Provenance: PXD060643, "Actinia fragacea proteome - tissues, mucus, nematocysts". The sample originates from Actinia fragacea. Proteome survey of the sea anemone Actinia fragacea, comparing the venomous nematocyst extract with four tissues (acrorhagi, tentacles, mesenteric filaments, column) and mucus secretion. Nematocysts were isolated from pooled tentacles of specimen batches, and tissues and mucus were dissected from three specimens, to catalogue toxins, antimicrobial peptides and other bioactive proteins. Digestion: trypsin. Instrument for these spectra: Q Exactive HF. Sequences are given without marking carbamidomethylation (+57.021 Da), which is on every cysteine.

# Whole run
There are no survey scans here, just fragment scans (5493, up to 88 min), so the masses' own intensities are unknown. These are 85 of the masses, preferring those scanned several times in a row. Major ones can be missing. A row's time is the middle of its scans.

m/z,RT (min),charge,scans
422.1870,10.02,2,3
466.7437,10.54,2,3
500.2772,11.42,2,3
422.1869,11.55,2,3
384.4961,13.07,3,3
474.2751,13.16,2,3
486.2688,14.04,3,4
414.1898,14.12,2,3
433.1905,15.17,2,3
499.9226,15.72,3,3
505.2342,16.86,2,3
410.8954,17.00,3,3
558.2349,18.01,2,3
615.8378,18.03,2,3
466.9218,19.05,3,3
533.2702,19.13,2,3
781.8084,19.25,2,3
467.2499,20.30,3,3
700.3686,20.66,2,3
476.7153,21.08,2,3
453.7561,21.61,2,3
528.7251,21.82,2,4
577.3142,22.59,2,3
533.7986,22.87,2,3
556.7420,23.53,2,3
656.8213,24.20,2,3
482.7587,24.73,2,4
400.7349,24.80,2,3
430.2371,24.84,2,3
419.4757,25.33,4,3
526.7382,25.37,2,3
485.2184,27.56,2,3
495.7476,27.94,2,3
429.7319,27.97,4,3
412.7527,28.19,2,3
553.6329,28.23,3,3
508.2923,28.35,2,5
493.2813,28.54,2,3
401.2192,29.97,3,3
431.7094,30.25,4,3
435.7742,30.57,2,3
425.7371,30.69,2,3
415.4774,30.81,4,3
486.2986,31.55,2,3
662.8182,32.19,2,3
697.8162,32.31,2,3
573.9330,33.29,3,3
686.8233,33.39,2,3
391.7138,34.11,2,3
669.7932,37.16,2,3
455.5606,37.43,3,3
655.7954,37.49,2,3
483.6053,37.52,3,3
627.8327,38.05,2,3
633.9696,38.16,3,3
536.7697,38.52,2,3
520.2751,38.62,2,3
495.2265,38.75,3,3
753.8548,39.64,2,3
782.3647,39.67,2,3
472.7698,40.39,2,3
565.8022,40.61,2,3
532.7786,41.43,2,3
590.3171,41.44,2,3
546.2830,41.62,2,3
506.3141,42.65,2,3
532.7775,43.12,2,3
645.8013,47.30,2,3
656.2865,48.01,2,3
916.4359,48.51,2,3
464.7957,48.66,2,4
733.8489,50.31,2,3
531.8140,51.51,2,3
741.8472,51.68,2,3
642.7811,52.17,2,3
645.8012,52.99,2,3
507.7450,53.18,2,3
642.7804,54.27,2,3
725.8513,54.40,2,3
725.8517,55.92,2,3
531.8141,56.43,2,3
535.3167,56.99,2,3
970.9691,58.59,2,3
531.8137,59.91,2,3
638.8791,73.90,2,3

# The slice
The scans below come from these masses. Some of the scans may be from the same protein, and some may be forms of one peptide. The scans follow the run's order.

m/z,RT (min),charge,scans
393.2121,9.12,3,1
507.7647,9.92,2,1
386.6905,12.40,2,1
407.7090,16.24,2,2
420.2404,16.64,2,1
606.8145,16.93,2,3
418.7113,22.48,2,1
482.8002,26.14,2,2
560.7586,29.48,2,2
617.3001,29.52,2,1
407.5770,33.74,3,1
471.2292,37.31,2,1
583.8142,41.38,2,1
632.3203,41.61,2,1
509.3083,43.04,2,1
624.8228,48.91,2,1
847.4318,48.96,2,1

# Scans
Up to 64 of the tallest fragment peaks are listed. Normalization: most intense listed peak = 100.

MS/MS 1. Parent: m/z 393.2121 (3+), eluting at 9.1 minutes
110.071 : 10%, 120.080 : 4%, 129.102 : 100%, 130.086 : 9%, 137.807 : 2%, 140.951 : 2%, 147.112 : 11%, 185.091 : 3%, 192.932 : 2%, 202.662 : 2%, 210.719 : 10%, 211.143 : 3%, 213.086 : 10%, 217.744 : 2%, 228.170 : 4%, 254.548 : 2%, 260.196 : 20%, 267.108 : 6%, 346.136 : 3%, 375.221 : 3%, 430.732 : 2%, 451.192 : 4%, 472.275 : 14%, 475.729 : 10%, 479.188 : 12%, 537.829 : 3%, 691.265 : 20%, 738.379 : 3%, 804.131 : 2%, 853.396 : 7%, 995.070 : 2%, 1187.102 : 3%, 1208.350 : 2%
Suggested sequence: VKPDEHPDIK 99%
Protein: Uncharacterized protein LOC116301668 (LOC116301668, A0A6P8IJI4, Actinia tenebrosa)
Ions assigned: 110.07 is imm. H; 129.10 is y1-H2O; 130.09 is y1-NH3; 147.11 is y1; 211.14 is b2-NH3; 228.17 is b2; 260.20 is y2; 375.22 is y3; 472.28 is y4; 475.73 is y8++; 479.19 is internal-PDEH; 691.27 is internal-PDEHPD; 738.38 is y6; 853.40 is y7

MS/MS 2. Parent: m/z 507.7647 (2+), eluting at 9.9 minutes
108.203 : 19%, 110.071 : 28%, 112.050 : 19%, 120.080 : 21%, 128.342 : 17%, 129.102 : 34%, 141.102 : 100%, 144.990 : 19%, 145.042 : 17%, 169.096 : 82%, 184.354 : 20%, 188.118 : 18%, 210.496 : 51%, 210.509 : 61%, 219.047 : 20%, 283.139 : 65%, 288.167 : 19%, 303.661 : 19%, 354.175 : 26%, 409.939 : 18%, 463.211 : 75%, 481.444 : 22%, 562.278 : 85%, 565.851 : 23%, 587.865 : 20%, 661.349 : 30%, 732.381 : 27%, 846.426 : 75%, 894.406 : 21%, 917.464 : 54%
Suggested sequence: PANAVVGGSDK 99%
Protein: Natterin-4-like (LOC116306141, A0A6P8IY19, Actinia tenebrosa)
Ions assigned: 129.10 is y1-H2O; 141.10 is a2; 169.10 is b2; 283.14 is b3; 354.18 is b4; 463.21 is y5; 562.28 is y6; 661.35 is y7; 732.38 is y8; 846.43 is y9; 917.46 is y10

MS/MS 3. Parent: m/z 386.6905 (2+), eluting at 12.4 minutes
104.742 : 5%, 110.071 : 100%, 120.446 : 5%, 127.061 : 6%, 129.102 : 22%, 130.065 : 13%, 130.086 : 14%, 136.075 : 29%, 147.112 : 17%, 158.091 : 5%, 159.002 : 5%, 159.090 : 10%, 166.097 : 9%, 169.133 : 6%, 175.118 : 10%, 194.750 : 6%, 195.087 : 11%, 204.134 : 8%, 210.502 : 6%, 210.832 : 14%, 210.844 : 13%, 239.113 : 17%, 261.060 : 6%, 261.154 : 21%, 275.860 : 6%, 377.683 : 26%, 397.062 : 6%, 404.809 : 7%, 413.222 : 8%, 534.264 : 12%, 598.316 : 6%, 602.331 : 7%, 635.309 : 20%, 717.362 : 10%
Suggested sequence: HTSWGGK 98%
Protein: Natterin-4-like (LOC116306141, A0A6P8IY19, Actinia tenebrosa)
Ions assigned: 110.07 is imm. H; 129.10 is y1-H2O; 130.09 is y1-NH3; 147.11 is y1; 159.09 is imm. W; 204.13 is y2; 239.11 is b2; 261.15 is y3; 377.68 is precursor-H2O++; 534.26 is y5; 635.31 is y6

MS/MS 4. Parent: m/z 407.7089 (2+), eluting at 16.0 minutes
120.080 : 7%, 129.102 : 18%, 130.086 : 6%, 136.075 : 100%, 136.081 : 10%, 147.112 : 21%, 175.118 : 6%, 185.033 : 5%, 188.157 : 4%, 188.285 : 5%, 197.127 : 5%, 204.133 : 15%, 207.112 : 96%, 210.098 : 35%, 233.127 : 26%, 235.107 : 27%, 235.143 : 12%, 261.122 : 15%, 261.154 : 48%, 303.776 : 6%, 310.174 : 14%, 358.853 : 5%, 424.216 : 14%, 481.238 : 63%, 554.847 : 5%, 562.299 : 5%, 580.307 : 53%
Suggested sequence: AYVGYGGK 99%
Protein: Natterin-4-like (LOC116306141, A0A6P8IY19, Actinia tenebrosa)
Ions assigned: 129.10 is y1-H2O; 130.09 is y1-NH3; 136.08 is imm. Y; 147.11 is y1; 204.13 is y2; 207.11 is a2; 235.11 is b2; 261.15 is y3; 424.22 is y4; 481.24 is y5; 580.31 is y6

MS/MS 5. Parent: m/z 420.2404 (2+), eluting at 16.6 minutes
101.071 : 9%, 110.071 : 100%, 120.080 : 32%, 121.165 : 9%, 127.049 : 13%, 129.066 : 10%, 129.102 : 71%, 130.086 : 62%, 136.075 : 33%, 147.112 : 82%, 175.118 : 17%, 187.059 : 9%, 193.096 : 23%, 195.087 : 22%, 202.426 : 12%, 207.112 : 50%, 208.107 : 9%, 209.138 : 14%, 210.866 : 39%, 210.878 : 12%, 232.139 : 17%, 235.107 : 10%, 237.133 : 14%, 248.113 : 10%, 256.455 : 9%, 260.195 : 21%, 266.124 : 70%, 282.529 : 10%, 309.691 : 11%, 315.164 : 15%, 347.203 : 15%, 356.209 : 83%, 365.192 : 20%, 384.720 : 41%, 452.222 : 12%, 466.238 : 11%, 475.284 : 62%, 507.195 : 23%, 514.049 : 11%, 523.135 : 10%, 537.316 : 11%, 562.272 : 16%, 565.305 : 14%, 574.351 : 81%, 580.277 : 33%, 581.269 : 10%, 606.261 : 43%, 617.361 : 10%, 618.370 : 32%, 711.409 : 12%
Suggested sequence: AGHVTNLK 99%
Protein: Ferritin (LOC116295310, A0A6P8I236, Actinia tenebrosa)
Ions assigned: 101.07 is a2; 110.07 is imm. H; 129.07 is b2; 129.10 is y1-H2O; 130.09 is y1-NH3; 147.11 is y1; 195.09 is internal-GH; 209.14 is internal-HV-CO; 237.13 is internal-HV; 248.11 is b3-H2O; 260.20 is y2; 266.12 is b3; 315.16 is internal-VTN; 347.20 is y6-H2O++; 356.21 is y6++; 365.19 is b4; 384.72 is y7++; 452.22 is internal-HVTN; 466.24 is b5; 475.28 is y4; 562.27 is b6-H2O; 574.35 is y5; 580.28 is b6; 711.41 is y6

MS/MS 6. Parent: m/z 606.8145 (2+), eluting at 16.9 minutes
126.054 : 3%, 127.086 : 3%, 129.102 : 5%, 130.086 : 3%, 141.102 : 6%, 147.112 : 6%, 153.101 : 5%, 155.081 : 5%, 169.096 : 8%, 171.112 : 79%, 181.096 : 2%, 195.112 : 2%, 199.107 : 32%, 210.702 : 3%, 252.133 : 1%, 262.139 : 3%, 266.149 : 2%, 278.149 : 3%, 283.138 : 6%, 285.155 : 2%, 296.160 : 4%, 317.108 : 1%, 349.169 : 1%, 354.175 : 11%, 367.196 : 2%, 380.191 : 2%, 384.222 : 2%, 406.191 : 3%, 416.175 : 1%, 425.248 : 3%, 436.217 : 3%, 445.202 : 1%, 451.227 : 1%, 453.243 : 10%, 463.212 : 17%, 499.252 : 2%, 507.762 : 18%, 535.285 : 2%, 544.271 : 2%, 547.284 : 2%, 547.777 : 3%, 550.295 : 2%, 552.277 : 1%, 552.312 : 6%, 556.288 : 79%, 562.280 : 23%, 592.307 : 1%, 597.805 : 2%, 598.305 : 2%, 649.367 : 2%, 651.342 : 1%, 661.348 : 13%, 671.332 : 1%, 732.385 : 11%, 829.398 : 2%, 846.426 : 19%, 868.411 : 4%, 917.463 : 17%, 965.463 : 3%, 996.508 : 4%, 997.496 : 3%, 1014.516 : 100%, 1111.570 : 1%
Compared with scan 2, the neutral mass is about 198.10 Da heavier. Shared peaks include that scan's y5, y6, y7, y8, y9 and y10. Moved by the same mass: scan 2's b2 to 367.20 (b4 here), b4 to 552.28 (b6 here).
Suggested sequence: TPPANAVVGGSDK 99%
Protein: Natterin-4-like (LOC116306141, A0A6P8IY19, Actinia tenebrosa)
Ions assigned: 129.10 is y1-H2O; 130.09 is y1-NH3; 141.10 is internal-PA-CO; 147.11 is y1; 169.10 is internal-PA; 171.11 is a2; 181.10 is b2-H2O; 195.11 is internal-PP; 199.11 is b2; 262.14 is y2; 266.15 is internal-PPA; 278.15 is b3-H2O; 283.14 is internal-PAN; 285.16 is internal-NAV; 296.16 is b3; 317.11 is internal-GGSD; 349.17 is y3; 354.18 is internal-PANA; 367.20 is b4; 380.19 is internal-PPAN; 384.22 is internal-NAVV; 406.19 is y4; 445.20 is y5-H2O; 451.23 is internal-PPANA; 453.24 is internal-PANAV; 463.21 is y5; 499.25 is y11-NH3++; 507.76 is y11++; 544.27 is y6-H2O; 547.28 is y12-H2O++; 547.78 is y12-NH3++; 550.30 is internal-PPANAV; 552.28 is b6; 552.31 is internal-PANAVV; 556.29 is y12++; 562.28 is y6; 597.81 is precursor-H2O++; 598.31 is precursor-H2O++ iso1; 651.34 is b7; 661.35 is y7; 732.39 is y8; 829.40 is y9-NH3; 846.43 is y9; 917.46 is y10; 996.51 is y11-H2O; 997.50 is y11-NH3; 1014.52 is y11; 1111.57 is y12

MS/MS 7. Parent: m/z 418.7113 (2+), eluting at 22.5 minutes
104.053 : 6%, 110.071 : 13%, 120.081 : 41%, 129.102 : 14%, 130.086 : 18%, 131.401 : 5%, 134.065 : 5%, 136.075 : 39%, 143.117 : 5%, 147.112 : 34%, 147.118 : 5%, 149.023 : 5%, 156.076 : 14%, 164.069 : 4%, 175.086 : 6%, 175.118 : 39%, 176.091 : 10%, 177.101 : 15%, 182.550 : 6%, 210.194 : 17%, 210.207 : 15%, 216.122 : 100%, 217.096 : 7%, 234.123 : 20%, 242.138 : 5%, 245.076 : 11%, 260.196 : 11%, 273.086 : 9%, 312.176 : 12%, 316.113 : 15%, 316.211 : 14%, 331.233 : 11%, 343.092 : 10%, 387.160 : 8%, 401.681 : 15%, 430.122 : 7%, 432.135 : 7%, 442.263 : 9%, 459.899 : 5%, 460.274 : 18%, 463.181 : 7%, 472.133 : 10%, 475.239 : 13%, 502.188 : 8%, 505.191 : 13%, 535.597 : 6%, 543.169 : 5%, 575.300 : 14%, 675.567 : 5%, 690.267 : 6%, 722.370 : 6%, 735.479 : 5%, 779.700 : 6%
Suggested sequence: NFDEALK 45%; or NFDEAIK 45%; or NFEDAIK 5%
Protein: ubiquitinyl hydrolase 1 (LOC116299949, A0A6P8I7I2, Actinia tenebrosa)
Ions assigned under the best match: 120.08 is imm. F; 129.10 is y1-H2O; 130.09 is y1-NH3; 147.11 is y1; 234.12 is a2; 260.20 is y2; 316.11 is internal-DEA; 331.23 is y3; 442.26 is y4-H2O; 460.27 is y4; 463.18 is internal-FDEA; 575.30 is y5; 722.37 is y6

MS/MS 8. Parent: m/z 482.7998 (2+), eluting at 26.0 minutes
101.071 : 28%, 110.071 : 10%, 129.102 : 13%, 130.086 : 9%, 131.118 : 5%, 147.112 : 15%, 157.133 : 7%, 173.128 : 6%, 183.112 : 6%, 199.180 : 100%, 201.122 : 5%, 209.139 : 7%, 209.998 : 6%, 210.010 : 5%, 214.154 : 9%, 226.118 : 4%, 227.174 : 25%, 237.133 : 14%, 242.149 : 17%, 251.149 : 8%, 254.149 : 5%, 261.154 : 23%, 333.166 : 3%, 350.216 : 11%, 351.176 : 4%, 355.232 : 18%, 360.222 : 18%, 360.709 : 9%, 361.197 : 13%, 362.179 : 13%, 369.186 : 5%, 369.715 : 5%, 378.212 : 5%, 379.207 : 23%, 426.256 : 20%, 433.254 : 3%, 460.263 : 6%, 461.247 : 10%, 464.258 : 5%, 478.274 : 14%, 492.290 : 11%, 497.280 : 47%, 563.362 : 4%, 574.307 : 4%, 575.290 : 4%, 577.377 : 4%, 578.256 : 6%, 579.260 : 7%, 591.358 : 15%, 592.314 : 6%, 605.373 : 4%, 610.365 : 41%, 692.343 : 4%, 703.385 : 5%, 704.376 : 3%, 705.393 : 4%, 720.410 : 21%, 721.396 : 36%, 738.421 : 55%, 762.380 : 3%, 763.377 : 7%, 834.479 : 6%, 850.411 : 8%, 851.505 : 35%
Suggested sequence: no reliable match

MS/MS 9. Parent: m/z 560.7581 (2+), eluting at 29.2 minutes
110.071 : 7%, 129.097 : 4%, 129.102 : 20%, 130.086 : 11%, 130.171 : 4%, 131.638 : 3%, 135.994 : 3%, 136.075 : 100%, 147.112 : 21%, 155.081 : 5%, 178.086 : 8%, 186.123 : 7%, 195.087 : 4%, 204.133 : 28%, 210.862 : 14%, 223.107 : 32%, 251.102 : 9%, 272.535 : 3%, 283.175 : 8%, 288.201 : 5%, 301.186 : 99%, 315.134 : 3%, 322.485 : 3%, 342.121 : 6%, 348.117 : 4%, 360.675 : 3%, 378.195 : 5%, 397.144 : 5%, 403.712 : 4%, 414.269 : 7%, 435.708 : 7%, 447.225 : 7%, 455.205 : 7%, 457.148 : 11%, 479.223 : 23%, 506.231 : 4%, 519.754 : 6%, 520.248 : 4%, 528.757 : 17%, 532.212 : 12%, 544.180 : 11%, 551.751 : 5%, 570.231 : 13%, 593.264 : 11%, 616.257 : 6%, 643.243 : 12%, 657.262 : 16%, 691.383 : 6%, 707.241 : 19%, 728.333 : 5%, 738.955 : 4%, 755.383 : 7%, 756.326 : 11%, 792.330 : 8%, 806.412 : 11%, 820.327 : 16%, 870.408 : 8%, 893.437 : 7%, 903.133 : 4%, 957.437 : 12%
Suggested sequence: YSDGHM(ox)IPGK 98%
Protein: Natterin-4-like (LOC116306141, A0A6P8IY19, Actinia tenebrosa)
Ions assigned: 110.07 is imm. H; 129.10 is y1-H2O; 130.09 is y1-NH3; 136.08 is imm. Y; 147.11 is y1; 155.08 is internal-PG; 186.12 is y2-H2O; 195.09 is internal-GH; 204.13 is y2; 223.11 is a2; 251.10 is b2; 283.18 is y3-H2O; 301.19 is y3; 342.12 is internal-GHM(ox); 348.12 is b3-H2O; 378.20 is y7++; 397.14 is internal-SDGH; 403.71 is y8-CH4SO++; 414.27 is y4; 435.71 is y8++; 447.23 is y9-CH4SO++; 455.21 is internal-GHM(ox)I; 457.15 is internal-DGHM(ox); 479.22 is y9++; 528.76 is precursor-CH4SO++; 551.75 is precursor-H2O++; 643.24 is b6-CH4SO; 691.38 is y7-CH4SO; 707.24 is b6; 755.38 is y7; 756.33 is b7-CH4SO; 792.33 is a7; 806.41 is y8-CH4SO; 820.33 is b7; 870.41 is y8; 893.44 is y9-CH4SO; 957.44 is y9

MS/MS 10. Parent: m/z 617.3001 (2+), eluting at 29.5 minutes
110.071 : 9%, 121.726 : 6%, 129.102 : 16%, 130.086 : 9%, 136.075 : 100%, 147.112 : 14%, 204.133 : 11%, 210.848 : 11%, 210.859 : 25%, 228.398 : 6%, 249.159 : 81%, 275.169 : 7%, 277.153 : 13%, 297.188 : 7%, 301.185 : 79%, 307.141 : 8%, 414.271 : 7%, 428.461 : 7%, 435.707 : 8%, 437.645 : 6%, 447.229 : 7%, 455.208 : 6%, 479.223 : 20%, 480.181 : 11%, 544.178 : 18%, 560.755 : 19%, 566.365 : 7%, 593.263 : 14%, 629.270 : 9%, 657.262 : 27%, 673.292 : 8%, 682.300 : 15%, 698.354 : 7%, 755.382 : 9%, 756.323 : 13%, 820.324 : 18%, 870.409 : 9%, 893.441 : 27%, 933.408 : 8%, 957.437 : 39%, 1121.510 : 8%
Relative to scan 9, the neutral mass is about 113.08 Da heavier. The peaks in common include scan 9's y2, y3, y4, y7, y8, y8++, y9 and y9++. Shifted by that mass: that scan's b6 to 820.32 (b7 here), b7 to 933.41 (b8 here).
Suggested sequence: LYSDGHM(ox)IPGK 99%
Protein: Natterin-4-like (LOC116306141, A0A6P8IY19, Actinia tenebrosa)
Ions assigned: 110.07 is imm. H; 129.10 is y1-H2O; 130.09 is y1-NH3; 136.08 is imm. Y; 147.11 is y1; 204.13 is y2; 249.16 is a2; 277.15 is b2; 301.19 is y3; 414.27 is y4; 435.71 is y8++; 479.22 is y9++; 560.76 is y10++; 673.29 is b6; 698.35 is y6; 755.38 is y7; 756.32 is b7-CH4SO; 820.32 is b7; 870.41 is y8; 893.44 is y9-CH4SO; 933.41 is b8; 957.44 is y9

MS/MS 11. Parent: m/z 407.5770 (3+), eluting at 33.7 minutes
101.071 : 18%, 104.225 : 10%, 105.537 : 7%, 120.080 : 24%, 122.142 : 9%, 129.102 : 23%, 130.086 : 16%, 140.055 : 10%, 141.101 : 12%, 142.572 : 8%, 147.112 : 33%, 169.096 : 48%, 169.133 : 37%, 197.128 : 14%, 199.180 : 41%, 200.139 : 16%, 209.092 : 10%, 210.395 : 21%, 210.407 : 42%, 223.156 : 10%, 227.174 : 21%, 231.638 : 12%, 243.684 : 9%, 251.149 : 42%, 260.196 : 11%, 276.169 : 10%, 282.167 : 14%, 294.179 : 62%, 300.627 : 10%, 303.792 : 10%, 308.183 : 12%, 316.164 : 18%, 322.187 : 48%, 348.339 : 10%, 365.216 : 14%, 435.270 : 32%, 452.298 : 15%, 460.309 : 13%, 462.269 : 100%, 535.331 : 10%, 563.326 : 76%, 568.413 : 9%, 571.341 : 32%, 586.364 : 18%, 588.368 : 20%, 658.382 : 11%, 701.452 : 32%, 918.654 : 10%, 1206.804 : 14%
Suggested sequence: LHAIQPVPAFK 99%
Protein: monoamine oxidase (LOC116294613, A0A6P8HP11, Actinia tenebrosa)
Ions assigned: 101.07 is imm. Q; 120.08 is imm. F; 129.10 is y1-H2O; 130.09 is y1-NH3; 141.10 is internal-PA-CO; 147.11 is y1; 169.10 is internal-PA; 169.13 is internal-PV-CO; 197.13 is internal-PV; 223.16 is a2; 231.64 is y4++; 251.15 is b2; 276.17 is y2-H2O; 282.17 is b5++; 294.18 is y2; 316.16 is internal-PAF; 322.19 is b3; 365.22 is y3; 435.27 is b4; 462.27 is y4; 535.33 is a5; 563.33 is b5; 658.38 is y6

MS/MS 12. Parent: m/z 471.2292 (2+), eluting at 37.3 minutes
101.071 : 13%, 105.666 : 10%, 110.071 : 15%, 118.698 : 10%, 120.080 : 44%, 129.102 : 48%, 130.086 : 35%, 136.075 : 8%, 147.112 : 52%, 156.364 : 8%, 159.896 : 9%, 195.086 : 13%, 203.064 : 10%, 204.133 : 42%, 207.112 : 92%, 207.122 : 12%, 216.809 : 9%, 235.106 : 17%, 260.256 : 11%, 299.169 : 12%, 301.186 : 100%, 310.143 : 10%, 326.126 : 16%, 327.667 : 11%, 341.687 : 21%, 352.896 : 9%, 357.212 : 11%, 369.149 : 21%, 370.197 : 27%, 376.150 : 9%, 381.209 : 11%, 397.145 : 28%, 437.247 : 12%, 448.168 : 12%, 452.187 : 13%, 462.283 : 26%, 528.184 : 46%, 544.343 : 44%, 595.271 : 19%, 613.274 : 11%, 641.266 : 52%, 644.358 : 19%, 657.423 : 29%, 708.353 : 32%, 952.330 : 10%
Against scan 9, this peptide measures about 179.06 Da lighter. The peaks in common include that scan's y1, y2 and y3. Moved by the same mass: that scan's b6 to 528.18 (b5 here), b7 to 641.27 (b6 here).
Suggested sequence: SDGHMIPGK 99%
Protein: Natterin-4-like (LOC116306141, A0A6P8IY19, Actinia tenebrosa)
Ions assigned: 110.07 is imm. H; 129.10 is y1-H2O; 130.09 is y1-NH3; 147.11 is y1; 195.09 is internal-GH; 203.06 is b2; 204.13 is y2; 301.19 is y3; 326.13 is internal-GHM; 341.69 is y6++; 369.15 is a4; 370.20 is y7++; 397.15 is b4; 528.18 is b5; 613.27 is a6; 641.27 is b6

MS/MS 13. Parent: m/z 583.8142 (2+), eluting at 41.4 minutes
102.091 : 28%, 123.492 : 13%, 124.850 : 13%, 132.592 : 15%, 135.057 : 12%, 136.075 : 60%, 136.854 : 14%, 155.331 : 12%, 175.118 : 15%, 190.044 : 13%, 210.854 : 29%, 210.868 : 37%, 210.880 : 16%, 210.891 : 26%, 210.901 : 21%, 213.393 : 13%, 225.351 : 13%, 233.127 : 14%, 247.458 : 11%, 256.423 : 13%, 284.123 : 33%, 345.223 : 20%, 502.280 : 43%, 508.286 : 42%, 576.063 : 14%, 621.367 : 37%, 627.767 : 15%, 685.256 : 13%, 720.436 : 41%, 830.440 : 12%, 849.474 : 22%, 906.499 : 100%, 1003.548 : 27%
Suggested sequence: YPGEVLYVAR 99%
Protein: Natterin-4-like (LOC116306141, A0A6P8IY19, Actinia tenebrosa)
Ions assigned: 136.08 is imm. Y; 175.12 is y1; 233.13 is a2; 284.12 is internal-PGE; 345.22 is y3; 502.28 is y9++; 508.29 is y4; 621.37 is y5; 720.44 is y6; 849.47 is y7; 906.50 is y8; 1003.55 is y9

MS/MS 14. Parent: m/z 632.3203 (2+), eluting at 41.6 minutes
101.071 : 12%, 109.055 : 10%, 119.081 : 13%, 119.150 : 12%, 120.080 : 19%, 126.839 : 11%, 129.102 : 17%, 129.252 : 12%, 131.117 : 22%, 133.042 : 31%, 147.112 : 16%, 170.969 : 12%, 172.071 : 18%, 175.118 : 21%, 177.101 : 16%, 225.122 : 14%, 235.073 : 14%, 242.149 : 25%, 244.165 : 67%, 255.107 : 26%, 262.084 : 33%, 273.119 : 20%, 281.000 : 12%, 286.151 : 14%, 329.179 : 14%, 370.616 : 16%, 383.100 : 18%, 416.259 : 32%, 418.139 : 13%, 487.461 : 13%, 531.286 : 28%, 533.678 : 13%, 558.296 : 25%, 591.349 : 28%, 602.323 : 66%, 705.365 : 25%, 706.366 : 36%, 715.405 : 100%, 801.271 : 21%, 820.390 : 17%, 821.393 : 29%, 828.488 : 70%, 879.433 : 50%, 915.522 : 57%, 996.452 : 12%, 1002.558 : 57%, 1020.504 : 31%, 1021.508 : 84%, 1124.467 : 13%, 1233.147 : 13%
Suggested sequence: GGM(ox)SSIIAN(deam)LQR 98%
Protein: monoamine oxidase (LOC116294613, A0A6P8HP11, Actinia tenebrosa)
Ions assigned: 101.07 is imm. Q; 175.12 is y1; 262.08 is b3; 286.15 is y2-NH3; 416.26 is y3; 418.14 is b5-H2O; 531.29 is y4; 602.32 is y5; 715.41 is y6; 828.49 is y7; 915.52 is y8; 1002.56 is y9

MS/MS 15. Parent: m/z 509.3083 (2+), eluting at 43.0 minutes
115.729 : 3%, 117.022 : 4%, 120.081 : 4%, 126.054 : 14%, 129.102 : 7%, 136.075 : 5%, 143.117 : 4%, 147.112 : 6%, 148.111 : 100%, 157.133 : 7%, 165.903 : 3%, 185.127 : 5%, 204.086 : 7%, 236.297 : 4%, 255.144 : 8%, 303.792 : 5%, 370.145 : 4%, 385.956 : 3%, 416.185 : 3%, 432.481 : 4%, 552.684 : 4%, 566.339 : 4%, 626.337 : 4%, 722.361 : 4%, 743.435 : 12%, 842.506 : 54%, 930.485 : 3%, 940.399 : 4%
Suggested sequence: unidentified

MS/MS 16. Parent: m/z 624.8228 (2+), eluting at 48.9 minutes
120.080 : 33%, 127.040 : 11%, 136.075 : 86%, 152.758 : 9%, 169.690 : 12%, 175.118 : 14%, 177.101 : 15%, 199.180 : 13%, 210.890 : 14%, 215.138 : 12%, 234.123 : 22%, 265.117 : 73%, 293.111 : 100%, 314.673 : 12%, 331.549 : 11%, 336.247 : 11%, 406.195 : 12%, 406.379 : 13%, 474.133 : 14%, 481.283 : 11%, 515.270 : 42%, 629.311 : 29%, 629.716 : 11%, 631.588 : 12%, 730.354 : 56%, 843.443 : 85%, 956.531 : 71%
Suggested sequence: YEILTNPGWR 99%
Protein: Natterin-4-like (LOC116306141, A0A6P8IY19, Actinia tenebrosa)
Ions assigned: 136.08 is imm. Y; 175.12 is y1; 215.14 is internal-LT; 265.12 is a2; 293.11 is b2; 406.20 is b3; 515.27 is y4; 629.31 is y5; 730.35 is y6; 843.44 is y7; 956.53 is y8

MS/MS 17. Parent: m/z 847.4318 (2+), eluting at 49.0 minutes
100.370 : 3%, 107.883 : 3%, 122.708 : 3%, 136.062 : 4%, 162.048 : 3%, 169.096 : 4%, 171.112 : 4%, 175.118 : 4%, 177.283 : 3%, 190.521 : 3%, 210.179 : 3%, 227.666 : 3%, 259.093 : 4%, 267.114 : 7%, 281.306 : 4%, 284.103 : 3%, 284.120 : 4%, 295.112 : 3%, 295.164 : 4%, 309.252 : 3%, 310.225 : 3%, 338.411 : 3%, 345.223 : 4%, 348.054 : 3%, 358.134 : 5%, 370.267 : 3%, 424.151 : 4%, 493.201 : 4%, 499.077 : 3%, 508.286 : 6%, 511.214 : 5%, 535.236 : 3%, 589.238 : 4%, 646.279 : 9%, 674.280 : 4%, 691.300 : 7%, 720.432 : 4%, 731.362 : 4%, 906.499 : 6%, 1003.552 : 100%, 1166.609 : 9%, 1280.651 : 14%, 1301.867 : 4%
Relative to scan 13, this peptide measures about 527.24 Da heavier. Shared peaks include that scan's y1, y3, y4, y6, y8 and y9.
Suggested sequence: VAGGENYPGEVLYVAR 99%
Protein: Natterin-4-like (LOC116306141, A0A6P8IY19, Actinia tenebrosa)
Ions assigned: 171.11 is b2; 175.12 is y1; 284.12 is internal-PGE; 345.22 is y3; 358.13 is internal-GGEN; 508.29 is y4; 511.21 is b6-NH3; 674.28 is b7-NH3; 691.30 is b7; 720.43 is y6; 906.50 is y8; 1003.55 is y9; 1166.61 is y10; 1280.65 is y11

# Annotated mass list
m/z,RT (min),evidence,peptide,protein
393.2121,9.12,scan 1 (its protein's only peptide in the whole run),VKPDEHPDIK,Uncharacterized protein LOC116301668 (A0A6P8IJI4) (rests on one peptide)
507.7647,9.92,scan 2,PANAVVGGSDK,Natterin-4-like (A0A6P8IY19)
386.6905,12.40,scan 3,HTSWGGK,Natterin-4-like (A0A6P8IY19)
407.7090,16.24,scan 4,AYVGYGGK,Natterin-4-like (A0A6P8IY19)
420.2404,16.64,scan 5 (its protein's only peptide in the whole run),AGHVTNLK,Ferritin (A0A6P8I236) (rests on one peptide)
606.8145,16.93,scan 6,TPPANAVVGGSDK,Natterin-4-like (A0A6P8IY19)
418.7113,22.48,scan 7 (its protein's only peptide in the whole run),NFDEALK (I or L uncertain),ubiquitinyl hydrolase 1 (A0A6P8I7I2) (rests on one peptide)
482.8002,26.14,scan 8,unknown,-
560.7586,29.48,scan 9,YSDGHM(ox)IPGK,Natterin-4-like (A0A6P8IY19)
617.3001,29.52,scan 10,LYSDGHM(ox)IPGK,Natterin-4-like (A0A6P8IY19)
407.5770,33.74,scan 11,LHAIQPVPAFK,monoamine oxidase (A0A6P8HP11)
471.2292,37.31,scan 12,SDGHMIPGK,Natterin-4-like (A0A6P8IY19)
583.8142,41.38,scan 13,YPGEVLYVAR,Natterin-4-like (A0A6P8IY19)
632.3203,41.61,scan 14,GGM(ox)SSIIAN(deam)LQR,monoamine oxidase (A0A6P8HP11)
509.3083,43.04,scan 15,unknown,-
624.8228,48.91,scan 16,YEILTNPGWR,Natterin-4-like (A0A6P8IY19)
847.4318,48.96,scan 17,VAGGENYPGEVLYVAR,Natterin-4-like (A0A6P8IY19)

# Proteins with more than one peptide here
- Scans 2, 3, 4, 6, 9, 10, 12, 13, 16 and 17: 10 peptides of Natterin-4-like (LOC116306141, A0A6P8IY19, Actinia tenebrosa). These scans cover residues 42-57, 77-83, 90-99, 111-123, 133-143 and 151-158 of its 204 residues.
- Scans 11 and 14: 2 peptides of monoamine oxidase (LOC116294613, A0A6P8HP11, Actinia tenebrosa). These scans cover residues 228-239 and 304-314 of its 508 residues.